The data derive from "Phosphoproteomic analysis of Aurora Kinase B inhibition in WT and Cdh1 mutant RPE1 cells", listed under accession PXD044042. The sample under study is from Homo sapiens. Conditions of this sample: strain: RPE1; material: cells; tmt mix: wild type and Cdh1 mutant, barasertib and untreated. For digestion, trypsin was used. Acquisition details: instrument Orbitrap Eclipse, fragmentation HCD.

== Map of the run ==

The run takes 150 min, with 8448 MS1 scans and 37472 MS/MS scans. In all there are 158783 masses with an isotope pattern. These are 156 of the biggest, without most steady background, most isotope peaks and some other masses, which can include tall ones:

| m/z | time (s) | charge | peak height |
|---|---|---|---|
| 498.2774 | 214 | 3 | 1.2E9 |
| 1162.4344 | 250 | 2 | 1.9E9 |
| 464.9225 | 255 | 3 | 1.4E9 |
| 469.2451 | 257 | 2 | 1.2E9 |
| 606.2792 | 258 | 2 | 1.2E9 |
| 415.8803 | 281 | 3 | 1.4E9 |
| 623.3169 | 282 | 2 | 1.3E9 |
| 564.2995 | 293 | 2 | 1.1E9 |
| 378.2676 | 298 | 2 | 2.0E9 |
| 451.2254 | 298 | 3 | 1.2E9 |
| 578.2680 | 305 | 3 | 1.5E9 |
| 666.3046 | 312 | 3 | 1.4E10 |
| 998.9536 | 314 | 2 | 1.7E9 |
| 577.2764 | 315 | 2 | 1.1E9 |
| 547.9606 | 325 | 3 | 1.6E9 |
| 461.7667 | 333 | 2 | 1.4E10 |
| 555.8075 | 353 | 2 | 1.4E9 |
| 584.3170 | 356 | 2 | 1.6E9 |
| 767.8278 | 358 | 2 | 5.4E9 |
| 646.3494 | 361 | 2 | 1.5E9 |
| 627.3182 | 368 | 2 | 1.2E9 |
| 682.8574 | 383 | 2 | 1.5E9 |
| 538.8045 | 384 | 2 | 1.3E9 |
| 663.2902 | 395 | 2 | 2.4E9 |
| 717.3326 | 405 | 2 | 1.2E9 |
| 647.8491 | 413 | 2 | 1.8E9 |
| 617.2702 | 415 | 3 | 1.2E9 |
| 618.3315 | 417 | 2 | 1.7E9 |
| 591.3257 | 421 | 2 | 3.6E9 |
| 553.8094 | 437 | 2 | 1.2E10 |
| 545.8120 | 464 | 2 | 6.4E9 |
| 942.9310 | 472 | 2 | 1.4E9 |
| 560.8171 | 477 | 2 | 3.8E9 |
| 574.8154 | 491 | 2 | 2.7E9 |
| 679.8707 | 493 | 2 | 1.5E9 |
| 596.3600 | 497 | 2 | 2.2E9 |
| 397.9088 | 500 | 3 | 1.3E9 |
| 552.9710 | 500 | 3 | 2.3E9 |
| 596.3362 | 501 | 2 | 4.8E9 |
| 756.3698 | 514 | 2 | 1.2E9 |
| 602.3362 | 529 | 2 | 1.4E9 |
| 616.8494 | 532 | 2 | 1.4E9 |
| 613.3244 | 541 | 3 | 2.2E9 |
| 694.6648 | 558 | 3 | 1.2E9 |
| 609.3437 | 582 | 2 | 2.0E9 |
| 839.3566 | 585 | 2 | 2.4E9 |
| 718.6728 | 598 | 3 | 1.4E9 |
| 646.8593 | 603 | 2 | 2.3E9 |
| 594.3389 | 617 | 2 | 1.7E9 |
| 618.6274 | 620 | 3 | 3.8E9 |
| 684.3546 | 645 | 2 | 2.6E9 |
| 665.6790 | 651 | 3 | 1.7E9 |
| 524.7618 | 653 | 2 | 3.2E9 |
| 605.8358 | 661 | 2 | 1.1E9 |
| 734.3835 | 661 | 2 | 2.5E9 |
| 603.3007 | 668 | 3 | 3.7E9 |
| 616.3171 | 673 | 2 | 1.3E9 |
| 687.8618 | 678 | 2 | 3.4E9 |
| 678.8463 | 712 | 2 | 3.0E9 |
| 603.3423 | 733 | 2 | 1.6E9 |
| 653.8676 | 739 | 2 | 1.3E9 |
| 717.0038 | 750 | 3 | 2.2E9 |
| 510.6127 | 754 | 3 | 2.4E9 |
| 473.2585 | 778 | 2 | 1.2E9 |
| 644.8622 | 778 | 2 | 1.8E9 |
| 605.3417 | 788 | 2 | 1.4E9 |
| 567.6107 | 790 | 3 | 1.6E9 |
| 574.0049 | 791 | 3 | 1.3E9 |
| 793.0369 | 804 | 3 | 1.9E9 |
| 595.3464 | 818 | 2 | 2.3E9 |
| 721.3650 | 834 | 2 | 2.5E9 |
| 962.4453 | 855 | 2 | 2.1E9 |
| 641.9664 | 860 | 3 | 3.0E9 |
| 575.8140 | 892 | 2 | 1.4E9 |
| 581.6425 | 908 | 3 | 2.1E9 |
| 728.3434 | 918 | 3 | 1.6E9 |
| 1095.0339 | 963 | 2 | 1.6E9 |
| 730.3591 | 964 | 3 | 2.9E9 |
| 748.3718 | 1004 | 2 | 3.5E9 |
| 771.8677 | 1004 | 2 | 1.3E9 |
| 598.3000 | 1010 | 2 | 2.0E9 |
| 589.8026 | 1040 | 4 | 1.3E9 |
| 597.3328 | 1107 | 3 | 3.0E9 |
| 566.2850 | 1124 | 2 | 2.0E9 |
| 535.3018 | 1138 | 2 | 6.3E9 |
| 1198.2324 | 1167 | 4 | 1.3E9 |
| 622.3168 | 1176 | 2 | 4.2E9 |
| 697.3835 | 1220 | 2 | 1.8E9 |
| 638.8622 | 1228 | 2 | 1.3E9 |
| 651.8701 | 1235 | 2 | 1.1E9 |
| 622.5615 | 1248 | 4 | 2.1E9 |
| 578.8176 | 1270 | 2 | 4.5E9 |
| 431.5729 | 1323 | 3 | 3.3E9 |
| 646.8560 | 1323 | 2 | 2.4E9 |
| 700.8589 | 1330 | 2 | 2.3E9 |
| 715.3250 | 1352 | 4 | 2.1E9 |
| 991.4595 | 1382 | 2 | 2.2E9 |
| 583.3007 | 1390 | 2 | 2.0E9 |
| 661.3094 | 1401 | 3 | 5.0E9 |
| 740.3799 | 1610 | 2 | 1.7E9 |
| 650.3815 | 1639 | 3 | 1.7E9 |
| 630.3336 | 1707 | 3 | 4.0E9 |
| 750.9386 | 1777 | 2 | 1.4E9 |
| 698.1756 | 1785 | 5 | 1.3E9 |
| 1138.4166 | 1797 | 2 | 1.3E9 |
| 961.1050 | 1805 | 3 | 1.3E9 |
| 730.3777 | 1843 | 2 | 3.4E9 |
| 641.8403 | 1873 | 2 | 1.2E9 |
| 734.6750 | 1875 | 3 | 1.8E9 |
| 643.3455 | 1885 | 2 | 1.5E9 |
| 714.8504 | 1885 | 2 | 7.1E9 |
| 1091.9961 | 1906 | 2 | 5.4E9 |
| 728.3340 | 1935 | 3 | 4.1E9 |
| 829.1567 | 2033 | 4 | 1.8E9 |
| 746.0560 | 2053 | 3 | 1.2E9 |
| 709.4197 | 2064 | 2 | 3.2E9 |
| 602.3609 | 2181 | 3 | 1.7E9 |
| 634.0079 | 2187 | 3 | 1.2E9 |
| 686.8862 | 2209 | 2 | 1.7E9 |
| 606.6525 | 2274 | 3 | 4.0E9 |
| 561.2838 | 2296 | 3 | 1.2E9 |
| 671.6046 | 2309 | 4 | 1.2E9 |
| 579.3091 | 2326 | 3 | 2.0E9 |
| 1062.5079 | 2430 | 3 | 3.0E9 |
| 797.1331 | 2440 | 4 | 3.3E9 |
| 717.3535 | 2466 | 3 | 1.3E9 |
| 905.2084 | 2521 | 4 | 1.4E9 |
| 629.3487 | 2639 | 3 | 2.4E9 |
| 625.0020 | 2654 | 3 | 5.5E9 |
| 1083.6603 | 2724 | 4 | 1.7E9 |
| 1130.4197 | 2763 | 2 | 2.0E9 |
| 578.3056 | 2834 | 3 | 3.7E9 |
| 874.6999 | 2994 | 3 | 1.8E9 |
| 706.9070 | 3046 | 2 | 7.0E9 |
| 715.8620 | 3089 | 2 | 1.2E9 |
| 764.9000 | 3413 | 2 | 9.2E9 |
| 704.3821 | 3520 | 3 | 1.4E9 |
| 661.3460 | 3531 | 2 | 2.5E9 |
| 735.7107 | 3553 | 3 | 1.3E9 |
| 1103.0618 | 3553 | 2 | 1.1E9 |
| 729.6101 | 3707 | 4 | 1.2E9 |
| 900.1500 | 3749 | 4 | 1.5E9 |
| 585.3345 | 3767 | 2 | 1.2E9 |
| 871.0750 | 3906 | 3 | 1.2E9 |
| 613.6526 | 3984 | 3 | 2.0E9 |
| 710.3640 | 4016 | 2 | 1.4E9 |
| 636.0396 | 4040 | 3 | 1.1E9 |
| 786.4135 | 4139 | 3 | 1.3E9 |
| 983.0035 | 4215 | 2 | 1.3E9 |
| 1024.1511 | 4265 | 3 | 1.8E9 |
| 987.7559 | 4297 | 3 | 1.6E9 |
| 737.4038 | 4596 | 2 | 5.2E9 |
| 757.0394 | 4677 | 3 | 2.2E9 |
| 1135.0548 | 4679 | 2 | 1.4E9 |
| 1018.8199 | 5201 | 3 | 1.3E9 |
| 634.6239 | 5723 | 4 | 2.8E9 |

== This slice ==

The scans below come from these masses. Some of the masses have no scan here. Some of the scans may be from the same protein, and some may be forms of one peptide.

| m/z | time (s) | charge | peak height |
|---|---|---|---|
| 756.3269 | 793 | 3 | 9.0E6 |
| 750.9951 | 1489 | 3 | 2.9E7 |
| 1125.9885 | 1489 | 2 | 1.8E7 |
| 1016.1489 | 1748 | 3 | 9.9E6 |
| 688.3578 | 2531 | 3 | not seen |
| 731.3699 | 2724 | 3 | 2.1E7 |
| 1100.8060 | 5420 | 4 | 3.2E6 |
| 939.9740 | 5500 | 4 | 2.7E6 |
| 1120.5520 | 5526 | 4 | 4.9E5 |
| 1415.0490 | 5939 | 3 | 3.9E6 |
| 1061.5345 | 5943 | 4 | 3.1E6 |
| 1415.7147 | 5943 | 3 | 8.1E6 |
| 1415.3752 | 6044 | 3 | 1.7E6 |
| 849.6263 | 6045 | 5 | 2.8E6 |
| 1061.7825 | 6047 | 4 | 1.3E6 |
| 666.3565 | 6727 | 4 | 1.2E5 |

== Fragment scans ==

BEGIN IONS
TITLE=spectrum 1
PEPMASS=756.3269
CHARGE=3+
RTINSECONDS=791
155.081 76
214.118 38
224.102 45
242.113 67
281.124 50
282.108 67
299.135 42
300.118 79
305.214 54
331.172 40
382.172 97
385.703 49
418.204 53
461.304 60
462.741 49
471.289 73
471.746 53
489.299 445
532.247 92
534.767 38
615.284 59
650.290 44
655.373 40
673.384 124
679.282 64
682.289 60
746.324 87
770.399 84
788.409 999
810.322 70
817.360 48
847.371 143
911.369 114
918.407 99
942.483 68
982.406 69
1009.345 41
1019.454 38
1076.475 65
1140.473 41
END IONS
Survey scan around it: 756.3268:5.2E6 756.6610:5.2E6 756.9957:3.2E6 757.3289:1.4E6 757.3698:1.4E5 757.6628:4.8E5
Call: (+304.21)-PSPSDPGSGTATMM(+15.99)NSS(+79.97)SR (0.50); (+304.21)-PSPSDPGSGTATMM(+15.99)NSSS(+79.97)R (0.40); (+304.21)-PSPSDPGSGTATMM(+15.99)NS(+79.97)SSR (0.10)
The fragments leave the site open.
Peak identities for the leading candidate: 1009.345 -> y8, 489.299 -> b2 +(+304.21)-PS, 673.384 -> b4 +PS, 788.409 -> b5 +D, 942.483 -> b7 +PG, 331.172 -> y3-H3PO4, 418.204 -> y4-H3PO4, 532.247 -> y5-H3PO4, 679.282 -> y6-H3PO4, 810.322 -> y7-H3PO4, 911.369 -> y8-H3PO4, 982.406 -> y9-H3PO4, 1140.473 -> y11-H3PO4, 471.289 -> b2-H2O, 655.373 -> b4-H2O, 770.399 -> b5-H2O, 461.304 -> a2, 155.081 -> int(PG), 224.102 -> int(PGS-H2O), 242.113 -> int(PGS), 282.108 -> int(PSD-H2O), 299.135 -> int(PGSG), 300.118 -> int(PSD), 305.214 -> whole tag

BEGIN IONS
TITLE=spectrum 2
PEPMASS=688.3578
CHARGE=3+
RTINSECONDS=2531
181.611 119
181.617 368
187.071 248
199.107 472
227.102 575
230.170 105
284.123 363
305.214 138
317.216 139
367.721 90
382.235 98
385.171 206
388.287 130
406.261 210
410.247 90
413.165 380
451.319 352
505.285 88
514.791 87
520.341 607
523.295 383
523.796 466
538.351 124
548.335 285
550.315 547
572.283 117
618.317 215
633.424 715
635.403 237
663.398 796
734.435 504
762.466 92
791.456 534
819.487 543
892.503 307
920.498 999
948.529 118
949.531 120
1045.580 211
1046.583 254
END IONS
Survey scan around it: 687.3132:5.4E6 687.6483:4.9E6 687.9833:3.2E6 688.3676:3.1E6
Call: (+304.21)-TSGLAGEPEGELS(+79.97)K(+304.21) (0.99)
Peak identities: 451.319 -> y1 +K(+304.21), 618.317 -> y2 +S(+79.97), 572.283 -> y7(2+), 406.261 -> b1 +(+304.21)-T, 550.315 -> b3 +SG, 663.398 -> b4 +L, 734.435 -> b5 +A, 791.456 -> b6 +G, 920.498 -> b7 +E, 520.341 -> y2-H3PO4, 633.424 -> y3-H3PO4, 317.216 -> y3-H3PO4(2+), 762.466 -> y4-H3PO4, 819.487 -> y5-H3PO4, 410.247 -> y5-H3PO4(2+), 948.529 -> y6-H3PO4, 1045.580 -> y7-H3PO4, 523.295 -> y7-H3PO4(2+), 635.403 -> a4, 892.503 -> a7, 187.071 -> int(GE), 199.107 -> int(EP-CO), 227.102 -> int(EP), 284.123 -> int(GEP), 413.165 -> int(GEPE), 305.214 -> whole tag, 523.796 -> y7-H3PO4(2+) 13C, 949.531 -> y6-H3PO4 13C, 1046.583 -> y7-H3PO4 13C

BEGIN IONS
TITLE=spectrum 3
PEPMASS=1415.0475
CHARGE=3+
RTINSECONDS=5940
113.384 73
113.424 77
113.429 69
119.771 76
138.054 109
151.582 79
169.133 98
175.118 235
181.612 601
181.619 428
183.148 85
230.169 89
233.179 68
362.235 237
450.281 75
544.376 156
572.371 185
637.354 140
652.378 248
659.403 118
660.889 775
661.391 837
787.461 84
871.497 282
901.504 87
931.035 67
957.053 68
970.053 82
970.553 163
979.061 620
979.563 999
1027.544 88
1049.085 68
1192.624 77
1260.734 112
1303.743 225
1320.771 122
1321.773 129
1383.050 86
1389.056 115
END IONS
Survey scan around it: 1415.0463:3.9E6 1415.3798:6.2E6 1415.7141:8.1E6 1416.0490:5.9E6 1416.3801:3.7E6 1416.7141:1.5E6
Call: (+304.21)-GPLSQNGSFGPSPVSGGEC(+57.02)S(+79.97)PPLTVEPPVRPLSATLNR (0.50); (+304.21)-GPLSQNGSFGPS(+79.97)PVSGGEC(+57.02)SPPLTVEPPVRPLSATLNR (0.30); (+304.21)-GPLSQNGSFGPSPVS(+79.97)GGEC(+57.02)SPPLTVEPPVRPLSATLNR (0.10)
The fragments leave the site open.
Peak identities for the leading candidate: 175.118 -> y1 +R, 871.497 -> y8, 1320.771 -> y12, 660.889 -> y12(2+), 979.061 -> y18(2+), 362.235 -> b1 +(+304.21)-G, 572.371 -> b3 +PL, 659.403 -> b4 +S, 787.461 -> b5 +Q, 901.504 -> b6 +N, 1192.624 -> b9 +GSF, 1303.743 -> y12-NH3, 652.378 -> y12-NH3(2+), 970.053 -> y18-H2O(2+), 970.553 -> y18-NH3(2+), 1027.544 -> b8-H2O, 544.376 -> a3, 450.281 -> int(PPVR), 637.354 -> int(PPLTVE), 661.391 -> y12(2+) 13C, 979.563 -> y18(2+) 13C, 1321.773 -> y12 13C

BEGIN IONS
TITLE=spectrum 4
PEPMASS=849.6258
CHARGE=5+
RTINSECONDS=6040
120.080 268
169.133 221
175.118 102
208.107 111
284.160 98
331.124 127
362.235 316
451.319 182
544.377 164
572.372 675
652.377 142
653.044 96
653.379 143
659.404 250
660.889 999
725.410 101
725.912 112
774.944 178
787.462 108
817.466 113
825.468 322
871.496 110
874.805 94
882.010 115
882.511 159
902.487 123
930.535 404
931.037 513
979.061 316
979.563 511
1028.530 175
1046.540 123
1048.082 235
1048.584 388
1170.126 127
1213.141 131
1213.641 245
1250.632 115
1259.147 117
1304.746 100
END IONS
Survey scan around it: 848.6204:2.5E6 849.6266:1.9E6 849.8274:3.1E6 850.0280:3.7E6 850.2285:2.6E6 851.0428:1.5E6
Call: (+304.21)-GPLSQN(+0.98)GS(+79.97)FGPSPVSGGEC(+57.02)SPPLTVEPPVRPLSATLNR (0.90)
Peak identities: 175.118 -> y1 +R, 871.496 -> y8, 660.889 -> y12(2+), 725.410 -> y13(2+) +E, 774.944 -> y14(2+) +V, 825.468 -> y15(2+) +T, 882.010 -> y16(2+) +L, 930.535 -> y17(2+) +P, 979.061 -> y18(2+) +P, 653.044 -> y18(3+), 362.235 -> b1 +(+304.21)-G, 572.372 -> b3 +PL, 659.404 -> b4 +S, 787.462 -> b5 +Q, 902.487 -> b6 +N(+0.98), 652.377 -> y12-NH3(2+), 1259.147 -> y24-NH3(2+), 1028.530 -> b8-H3PO4, 544.377 -> a3, 284.160 -> int(SPV), 331.124 -> int(SQN(+0.98)), 120.080 -> F immonium, 653.379 -> y18(3+) 13C, 725.912 -> y13(2+) 13C, 882.511 -> y16(2+) 13C, 931.037 -> y17(2+) 13C, 979.563 -> y18(2+) 13C

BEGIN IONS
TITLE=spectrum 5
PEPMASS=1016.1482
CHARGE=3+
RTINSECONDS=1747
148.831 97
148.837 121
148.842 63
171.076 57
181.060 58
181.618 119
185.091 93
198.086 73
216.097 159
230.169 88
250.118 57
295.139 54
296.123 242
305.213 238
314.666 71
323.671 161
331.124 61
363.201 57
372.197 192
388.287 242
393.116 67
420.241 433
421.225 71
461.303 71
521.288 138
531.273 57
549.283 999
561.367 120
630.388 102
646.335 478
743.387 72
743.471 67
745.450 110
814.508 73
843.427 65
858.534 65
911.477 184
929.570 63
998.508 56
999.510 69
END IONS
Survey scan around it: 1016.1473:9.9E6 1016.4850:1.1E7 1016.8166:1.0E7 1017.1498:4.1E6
Call: (+304.21)-DEPPPASQSTSQDC(+57.02)SQALK(+304.21)QS(+79.97)P (0.90)
Peak identities: 843.427 -> y4, 420.241 -> b1 +(+304.21)-D, 549.283 -> b2 +E, 646.335 -> b3 +P, 743.387 -> b4 +P, 911.477 -> b6 +PA, 998.508 -> b7 +S, 185.091 -> y2-H3PO4, 393.116 -> y3-H2O, 745.450 -> y4-H3PO4, 858.534 -> y5-H3PO4, 929.570 -> y6-H3PO4, 531.273 -> b2-H2O, 521.288 -> a2, 198.086 -> int(SQ-H2O), 216.097 -> int(SQ), 331.124 -> int(SQD), 363.201 -> int(PPPA), 561.367 -> int(K(+304.21)Q), 305.213 -> whole tag, 999.510 -> b7 13C

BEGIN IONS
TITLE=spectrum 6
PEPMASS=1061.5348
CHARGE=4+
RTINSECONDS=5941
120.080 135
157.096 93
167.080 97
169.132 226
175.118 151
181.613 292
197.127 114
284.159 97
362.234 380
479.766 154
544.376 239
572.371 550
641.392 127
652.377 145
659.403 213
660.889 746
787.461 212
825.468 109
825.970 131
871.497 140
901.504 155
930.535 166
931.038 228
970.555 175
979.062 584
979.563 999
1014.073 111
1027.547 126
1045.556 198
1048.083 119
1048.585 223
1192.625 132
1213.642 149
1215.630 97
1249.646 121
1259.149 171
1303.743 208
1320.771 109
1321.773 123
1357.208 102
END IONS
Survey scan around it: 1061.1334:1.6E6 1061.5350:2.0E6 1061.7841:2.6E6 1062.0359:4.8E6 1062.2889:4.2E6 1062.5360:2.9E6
Call: (+304.21)-GPLSQNGSFGPSPVSGGEC(+57.02)S(+79.97)PPLTVEPPVRPLSATLNR (0.40); (+304.21)-GPLSQNGSFGPS(+79.97)PVSGGEC(+57.02)SPPLTVEPPVRPLSATLNR (0.40); (+304.21)-GPLSQNGSFGPSPVS(+79.97)GGEC(+57.02)SPPLTVEPPVRPLSATLNR (0.10)
The fragments leave the site open.
Peak identities for the leading candidate: 175.118 -> y1 +R, 871.497 -> y8, 1320.771 -> y12, 660.889 -> y12(2+), 825.468 -> y15(2+) +TVE, 930.535 -> y17(2+) +PL, 979.062 -> y18(2+) +P, 362.234 -> b1 +(+304.21)-G, 572.371 -> b3 +PL, 659.403 -> b4 +S, 787.461 -> b5 +Q, 901.504 -> b6 +N, 1045.556 -> b8 +GS, 1192.625 -> b9 +F, 1249.646 -> b10 +G, 1303.743 -> y12-NH3, 652.377 -> y12-NH3(2+), 970.555 -> y18-NH3(2+), 641.392 -> b4-H2O, 1027.547 -> b8-H2O, 544.376 -> a3, 169.132 -> int(PV-CO), 197.127 -> int(PV), 284.159 -> int(SPV), 120.080 -> F immonium, 825.970 -> y15(2+) 13C, 931.038 -> y17(2+) 13C, 979.563 -> y18(2+) 13C, 1321.773 -> y12 13C

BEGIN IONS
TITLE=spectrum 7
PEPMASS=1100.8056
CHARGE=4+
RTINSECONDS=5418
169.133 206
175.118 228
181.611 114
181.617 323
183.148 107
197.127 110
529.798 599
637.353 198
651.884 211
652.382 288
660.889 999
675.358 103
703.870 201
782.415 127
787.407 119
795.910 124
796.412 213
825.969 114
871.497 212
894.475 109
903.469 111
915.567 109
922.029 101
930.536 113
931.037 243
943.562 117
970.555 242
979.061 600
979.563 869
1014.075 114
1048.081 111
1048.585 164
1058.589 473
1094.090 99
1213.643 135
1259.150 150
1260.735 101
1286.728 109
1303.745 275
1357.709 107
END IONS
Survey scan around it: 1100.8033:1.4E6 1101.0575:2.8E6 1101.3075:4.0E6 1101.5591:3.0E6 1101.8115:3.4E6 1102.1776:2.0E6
Relative to scan 4, this peptide measures about 156.10 Da heavier. Shared peaks include scan 4's y1, y8, y12(2+), y17(2+) and y18(2+). Moved by the same mass: scan 4's b5 to 943.562 (b6 here), b6 to 1058.589 (b7 here).
Call: (+304.21)-RGPLSQN(+0.98)GS(+79.97)FGPSPVSGGEC(+57.02)SPPLTVEPPVRPLSATLNR (0.60)
Peak identities: 175.118 -> y1 +R, 871.497 -> y8, 660.889 -> y12(2+), 930.536 -> y17(2+), 979.061 -> y18(2+) +P, 943.562 -> b6, 1058.589 -> b7 +N(+0.98), 529.798 -> b7(2+), 1303.745 -> y12-NH3, 651.884 -> y12-H2O(2+), 652.382 -> y12-NH3(2+), 922.029 -> y17-NH3(2+), 970.555 -> y18-NH3(2+), 915.567 -> a6, 169.133 -> int(PV-CO), 197.127 -> int(PV), 637.353 -> int(PPLTVE), 931.037 -> y17(2+) 13C, 979.563 -> y18(2+) 13C

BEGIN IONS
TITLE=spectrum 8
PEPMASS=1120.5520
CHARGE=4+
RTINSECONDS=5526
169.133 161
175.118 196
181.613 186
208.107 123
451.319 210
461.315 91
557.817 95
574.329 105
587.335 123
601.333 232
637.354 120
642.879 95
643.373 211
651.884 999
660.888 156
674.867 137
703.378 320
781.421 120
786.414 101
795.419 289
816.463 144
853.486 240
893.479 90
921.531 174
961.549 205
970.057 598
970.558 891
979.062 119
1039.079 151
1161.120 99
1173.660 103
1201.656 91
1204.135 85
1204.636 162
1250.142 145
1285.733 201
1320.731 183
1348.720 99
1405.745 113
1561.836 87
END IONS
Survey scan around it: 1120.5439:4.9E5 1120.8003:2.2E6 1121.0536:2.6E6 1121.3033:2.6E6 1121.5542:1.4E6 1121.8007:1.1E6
Call: (+304.21)-RGPLSQNGSFGPSPVSGGEC(+57.02)S(+79.97)PPLTVEPPVRPLS(+79.97)ATLNR (0.65); (+304.21)-RGPLSQNGSFGPS(+79.97)PVSGGEC(+57.02)SPPLTVEPPVRPLS(+79.97)ATLNR (0.10); (+304.21)-RGPLSQNGSFGPSPVS(+79.97)GGEC(+57.02)SPPLTVEPPVRPLS(+79.97)ATLNR (0.10)
The fragments leave the site open.
Peak identities for the leading candidate: 175.118 -> y1 +R, 574.329 -> y5, 461.315 -> b1 +(+304.21)-R, 557.817 -> b8(2+), 1201.656 -> b9 +S, 601.333 -> b9(2+), 1348.720 -> b10 +F, 674.867 -> b10(2+), 1405.745 -> b11 +G, 703.378 -> b11(2+), 795.419 -> b13(2+) +PS, 893.479 -> b15(2+) +PV, 853.486 -> y8-H3PO4, 651.884 -> y12-H3PO4(2+), 816.463 -> y15-H3PO4(2+), 921.531 -> y17-H3PO4(2+), 970.057 -> y18-H3PO4(2+), 786.414 -> b13-H2O(2+), 1173.660 -> a9, 1320.731 -> a10, 637.354 -> int(PPLTVE), 970.558 -> y18-H3PO4(2+) 13C

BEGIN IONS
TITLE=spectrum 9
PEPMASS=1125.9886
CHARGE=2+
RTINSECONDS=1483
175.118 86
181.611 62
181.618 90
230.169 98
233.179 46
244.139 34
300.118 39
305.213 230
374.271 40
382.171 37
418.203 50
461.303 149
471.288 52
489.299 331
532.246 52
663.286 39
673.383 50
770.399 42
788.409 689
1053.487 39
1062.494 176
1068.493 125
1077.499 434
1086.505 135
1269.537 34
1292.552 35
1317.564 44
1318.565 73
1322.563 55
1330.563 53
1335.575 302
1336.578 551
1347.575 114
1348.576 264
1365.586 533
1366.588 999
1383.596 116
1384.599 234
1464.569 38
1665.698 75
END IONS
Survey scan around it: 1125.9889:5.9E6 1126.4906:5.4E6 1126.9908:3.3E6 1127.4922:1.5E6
Call: (+304.21)-PSPSDPGSGTATMMNSSS(+79.97)R (0.65); (+304.21)-PSPSDPGSGTATMMNS(+79.97)SSR (0.10); (+304.21)-PSPSDPGSGTATMMNSS(+79.97)SR (0.10)
The fragments leave the site open.
Peak identities for the leading candidate: 175.118 -> y1 +R, 489.299 -> b2 +(+304.21)-PS, 673.383 -> b4 +PS, 788.409 -> b5 +D, 244.139 -> y2-H3PO4, 418.203 -> y4-H3PO4, 532.246 -> y5-H3PO4, 663.286 -> y6-H3PO4, 1365.586 -> y14-H3PO4, 471.288 -> b2-H2O, 770.399 -> b5-H2O, 374.271 -> a1, 461.303 -> a2, 300.118 -> int(PSD), 305.213 -> whole tag

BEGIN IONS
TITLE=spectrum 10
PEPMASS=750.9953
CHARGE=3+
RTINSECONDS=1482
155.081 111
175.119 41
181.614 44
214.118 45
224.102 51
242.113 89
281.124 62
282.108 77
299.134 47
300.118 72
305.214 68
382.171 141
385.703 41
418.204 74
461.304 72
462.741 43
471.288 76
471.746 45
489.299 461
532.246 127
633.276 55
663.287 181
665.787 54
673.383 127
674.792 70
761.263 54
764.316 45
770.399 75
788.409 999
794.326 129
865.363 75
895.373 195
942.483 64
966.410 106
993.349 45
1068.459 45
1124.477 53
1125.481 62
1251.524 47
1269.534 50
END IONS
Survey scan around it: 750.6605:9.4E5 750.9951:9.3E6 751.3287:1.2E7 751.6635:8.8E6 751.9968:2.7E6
Call: (+304.21)-PSPSDPGSGTATMMNS(+79.97)SSR (0.35); (+304.21)-PSPSDPGSGTATMMNSSS(+79.97)R (0.35); (+304.21)-PSPSDPGSGTATMMNSS(+79.97)SR (0.30)
The fragments leave the site open.
Peak identities for the leading candidate: 175.119 -> y1 +R, 761.263 -> y6, 993.349 -> y8 +TM, 489.299 -> b2 +(+304.21)-PS, 673.383 -> b4 +PS, 788.409 -> b5 +D, 942.483 -> b7 +PG, 418.204 -> y4-H3PO4, 532.246 -> y5-H3PO4, 663.287 -> y6-H3PO4, 794.326 -> y7-H3PO4, 895.373 -> y8-H3PO4, 966.410 -> y9-H3PO4, 1124.477 -> y11-H3PO4, 471.288 -> b2-H2O, 770.399 -> b5-H2O, 461.304 -> a2, 155.081 -> int(PG), 224.102 -> int(PGS-H2O), 242.113 -> int(PGS), 282.108 -> int(PSD-H2O), 299.134 -> int(PGSG), 300.118 -> int(PSD), 305.214 -> whole tag, 1125.481 -> y11-H3PO4 13C

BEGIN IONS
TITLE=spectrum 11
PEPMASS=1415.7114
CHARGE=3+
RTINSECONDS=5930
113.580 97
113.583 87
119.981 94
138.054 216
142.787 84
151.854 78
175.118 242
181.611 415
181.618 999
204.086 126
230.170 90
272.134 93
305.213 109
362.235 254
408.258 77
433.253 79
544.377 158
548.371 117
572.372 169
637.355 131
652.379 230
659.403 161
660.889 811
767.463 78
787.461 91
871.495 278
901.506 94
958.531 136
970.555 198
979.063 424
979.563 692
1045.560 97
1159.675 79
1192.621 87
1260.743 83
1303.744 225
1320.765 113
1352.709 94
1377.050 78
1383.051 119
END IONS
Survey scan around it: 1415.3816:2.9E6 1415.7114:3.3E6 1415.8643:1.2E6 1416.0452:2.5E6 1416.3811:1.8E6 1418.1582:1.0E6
Call: (+304.21)-GPLSQNGSFGPSPVSGGEC(+57.02)S(+79.97)PPLTVEPPVRPLSATLNR isolated at M+2 (0.55); (+304.21)-GPLSQNGSFGPS(+79.97)PVSGGEC(+57.02)SPPLTVEPPVRPLSATLNR isolated at M+2 (0.30); (+304.21)-GPLSQNGSFGPSPVS(+79.97)GGEC(+57.02)SPPLTVEPPVRPLSATLNR isolated at M+2 (0.05)
The fragments leave the site open.
Peak identities for the leading candidate: 175.118 -> y1 +R, 871.495 -> y8, 1320.765 -> y12, 660.889 -> y12(2+), 979.063 -> y18(2+), 362.235 -> b1 +(+304.21)-G, 572.372 -> b3 +PL, 659.403 -> b4 +S, 787.461 -> b5 +Q, 901.506 -> b6 +N, 958.531 -> b7 +G, 1045.560 -> b8 +S, 1192.621 -> b9 +F, 272.134 -> y2-NH3, 1303.744 -> y12-NH3, 652.379 -> y12-NH3(2+), 970.555 -> y18-NH3(2+), 544.377 -> a3, 637.355 -> int(PPLTVE), 305.213 -> whole tag, 979.563 -> y18(2+) 13C

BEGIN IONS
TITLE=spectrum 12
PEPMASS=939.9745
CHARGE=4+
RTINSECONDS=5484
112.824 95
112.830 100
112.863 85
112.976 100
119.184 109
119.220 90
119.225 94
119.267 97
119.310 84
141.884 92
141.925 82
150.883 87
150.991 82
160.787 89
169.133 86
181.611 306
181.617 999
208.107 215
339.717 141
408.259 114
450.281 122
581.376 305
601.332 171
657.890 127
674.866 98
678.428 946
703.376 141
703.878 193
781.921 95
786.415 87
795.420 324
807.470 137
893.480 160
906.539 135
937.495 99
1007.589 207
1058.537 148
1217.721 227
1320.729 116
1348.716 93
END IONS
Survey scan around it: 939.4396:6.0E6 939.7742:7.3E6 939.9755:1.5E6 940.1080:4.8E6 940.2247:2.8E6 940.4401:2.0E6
Call: (+304.21)-RGPLSQNGSFGPSPVSGGEC(+57.02)S(+79.97)PPLTVEPPVRPL (0.85)
Peak identities: 581.376 -> y5, 678.428 -> y6 +P, 339.717 -> y6(2+), 807.470 -> y7 +E, 906.539 -> y8 +V, 1007.589 -> y9 +T, 1217.721 -> y11 +PL, 657.890 -> y12(2+) +P, 408.259 -> b5(2+), 601.332 -> b9(2+), 1348.716 -> b10 +F, 674.866 -> b10(2+), 703.376 -> b11(2+) +G, 795.420 -> b13(2+) +PS, 893.480 -> b15(2+) +PV, 1058.537 -> b19(2+), 786.415 -> b13-H2O(2+), 1320.729 -> a10, 450.281 -> int(PPVR), 703.878 -> b11(2+) 13C

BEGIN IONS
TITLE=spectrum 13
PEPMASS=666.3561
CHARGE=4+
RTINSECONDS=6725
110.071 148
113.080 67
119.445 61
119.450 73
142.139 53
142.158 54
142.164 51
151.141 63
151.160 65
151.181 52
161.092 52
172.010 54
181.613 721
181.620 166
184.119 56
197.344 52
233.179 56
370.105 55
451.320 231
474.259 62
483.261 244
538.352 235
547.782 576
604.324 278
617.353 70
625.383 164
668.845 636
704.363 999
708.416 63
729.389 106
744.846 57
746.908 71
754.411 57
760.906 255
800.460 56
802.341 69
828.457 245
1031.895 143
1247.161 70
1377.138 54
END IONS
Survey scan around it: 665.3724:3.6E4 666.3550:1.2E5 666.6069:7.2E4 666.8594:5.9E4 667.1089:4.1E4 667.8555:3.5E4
Call: (+304.21)-YFNVHELEALLQEM(+15.99)SSK(+304.21) (0.99)
Peak identities: 451.320 -> y1 +K(+304.21), 538.352 -> y2 +S, 625.383 -> y3 +S, 729.389 -> b3 +(+304.21)-YFN, 828.457 -> b4 +V, 483.261 -> b5(2+) +H, 547.782 -> b6(2+) +E, 604.324 -> b7(2+) +L, 668.845 -> b8(2+) +E, 704.363 -> b9(2+) +A, 760.906 -> b10(2+) +L, 708.416 -> y4-CH4SO, 754.411 -> y4-H2O, 474.259 -> b5-H2O(2+), 800.460 -> a4, 110.071 -> H immonium

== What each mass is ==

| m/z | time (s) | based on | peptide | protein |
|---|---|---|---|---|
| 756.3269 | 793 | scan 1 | (+304.21)-PSPSDPGSGTATMM(+15.99)NSS(+79.97)SR (site uncertain) | MIA3 |
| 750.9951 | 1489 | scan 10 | (+304.21)-PSPSDPGSGTATMMNS(+79.97)SSR (site uncertain) | MIA3 |
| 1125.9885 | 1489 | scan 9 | (+304.21)-PSPSDPGSGTATMMNSSS(+79.97)R (site uncertain) | MIA3 |
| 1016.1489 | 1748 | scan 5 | (+304.21)-DEPPPASQSTSQDC(+57.02)SQALK(+304.21)QS(+79.97)P | MIA3 |
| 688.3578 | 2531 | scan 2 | (+304.21)-TSGLAGEPEGELS(+79.97)K(+304.21) | MIA3 |
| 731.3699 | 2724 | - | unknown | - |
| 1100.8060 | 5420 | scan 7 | (+304.21)-RGPLSQN(+0.98)GS(+79.97)FGPSPVSGGEC(+57.02)SPPLTVEPPVRPLSATLNR (uncertain) | MIA3, if the peptide is right |
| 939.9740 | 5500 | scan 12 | (+304.21)-RGPLSQNGSFGPSPVSGGEC(+57.02)S(+79.97)PPLTVEPPVRPL | MIA3 |
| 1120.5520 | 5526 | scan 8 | (+304.21)-RGPLSQNGSFGPSPVSGGEC(+57.02)S(+79.97)PPLTVEPPVRPLS(+79.97)ATLNR (site uncertain) | MIA3 |
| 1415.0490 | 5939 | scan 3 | (+304.21)-GPLSQNGSFGPSPVSGGEC(+57.02)S(+79.97)PPLTVEPPVRPLSATLNR (site uncertain) | MIA3 |
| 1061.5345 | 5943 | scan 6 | (+304.21)-GPLSQNGSFGPSPVSGGEC(+57.02)S(+79.97)PPLTVEPPVRPLSATLNR (site uncertain) | MIA3 |
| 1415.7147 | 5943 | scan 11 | (+304.21)-GPLSQNGSFGPSPVSGGEC(+57.02)S(+79.97)PPLTVEPPVRPLSATLNR isolated at M+2 (site uncertain) | MIA3 |
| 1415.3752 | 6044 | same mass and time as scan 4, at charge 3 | (+304.21)-GPLSQN(+0.98)GS(+79.97)FGPSPVSGGEC(+57.02)SPPLTVEPPVRPLSATLNR | MIA3 |
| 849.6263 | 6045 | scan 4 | (+304.21)-GPLSQN(+0.98)GS(+79.97)FGPSPVSGGEC(+57.02)SPPLTVEPPVRPLSATLNR | MIA3 |
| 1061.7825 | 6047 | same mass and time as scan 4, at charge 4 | (+304.21)-GPLSQN(+0.98)GS(+79.97)FGPSPVSGGEC(+57.02)SPPLTVEPPVRPLSATLNR | MIA3 |
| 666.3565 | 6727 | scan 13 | (+304.21)-YFNVHELEALLQEM(+15.99)SSK(+304.21) | MIA3 |

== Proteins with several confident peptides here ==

- Scans 1, 2, 3, 4, 5, 6, 8, 9, 10, 11, 12 and 13: 7 peptides of Transport and Golgi organization protein 1 homolog (MIA3, Q5JRA6). These scans cover residues 864-877, 942-958, 1658-1696, 1724-1742 and 1886-1907 of its 1907 residues. Scan 7 may belong here too.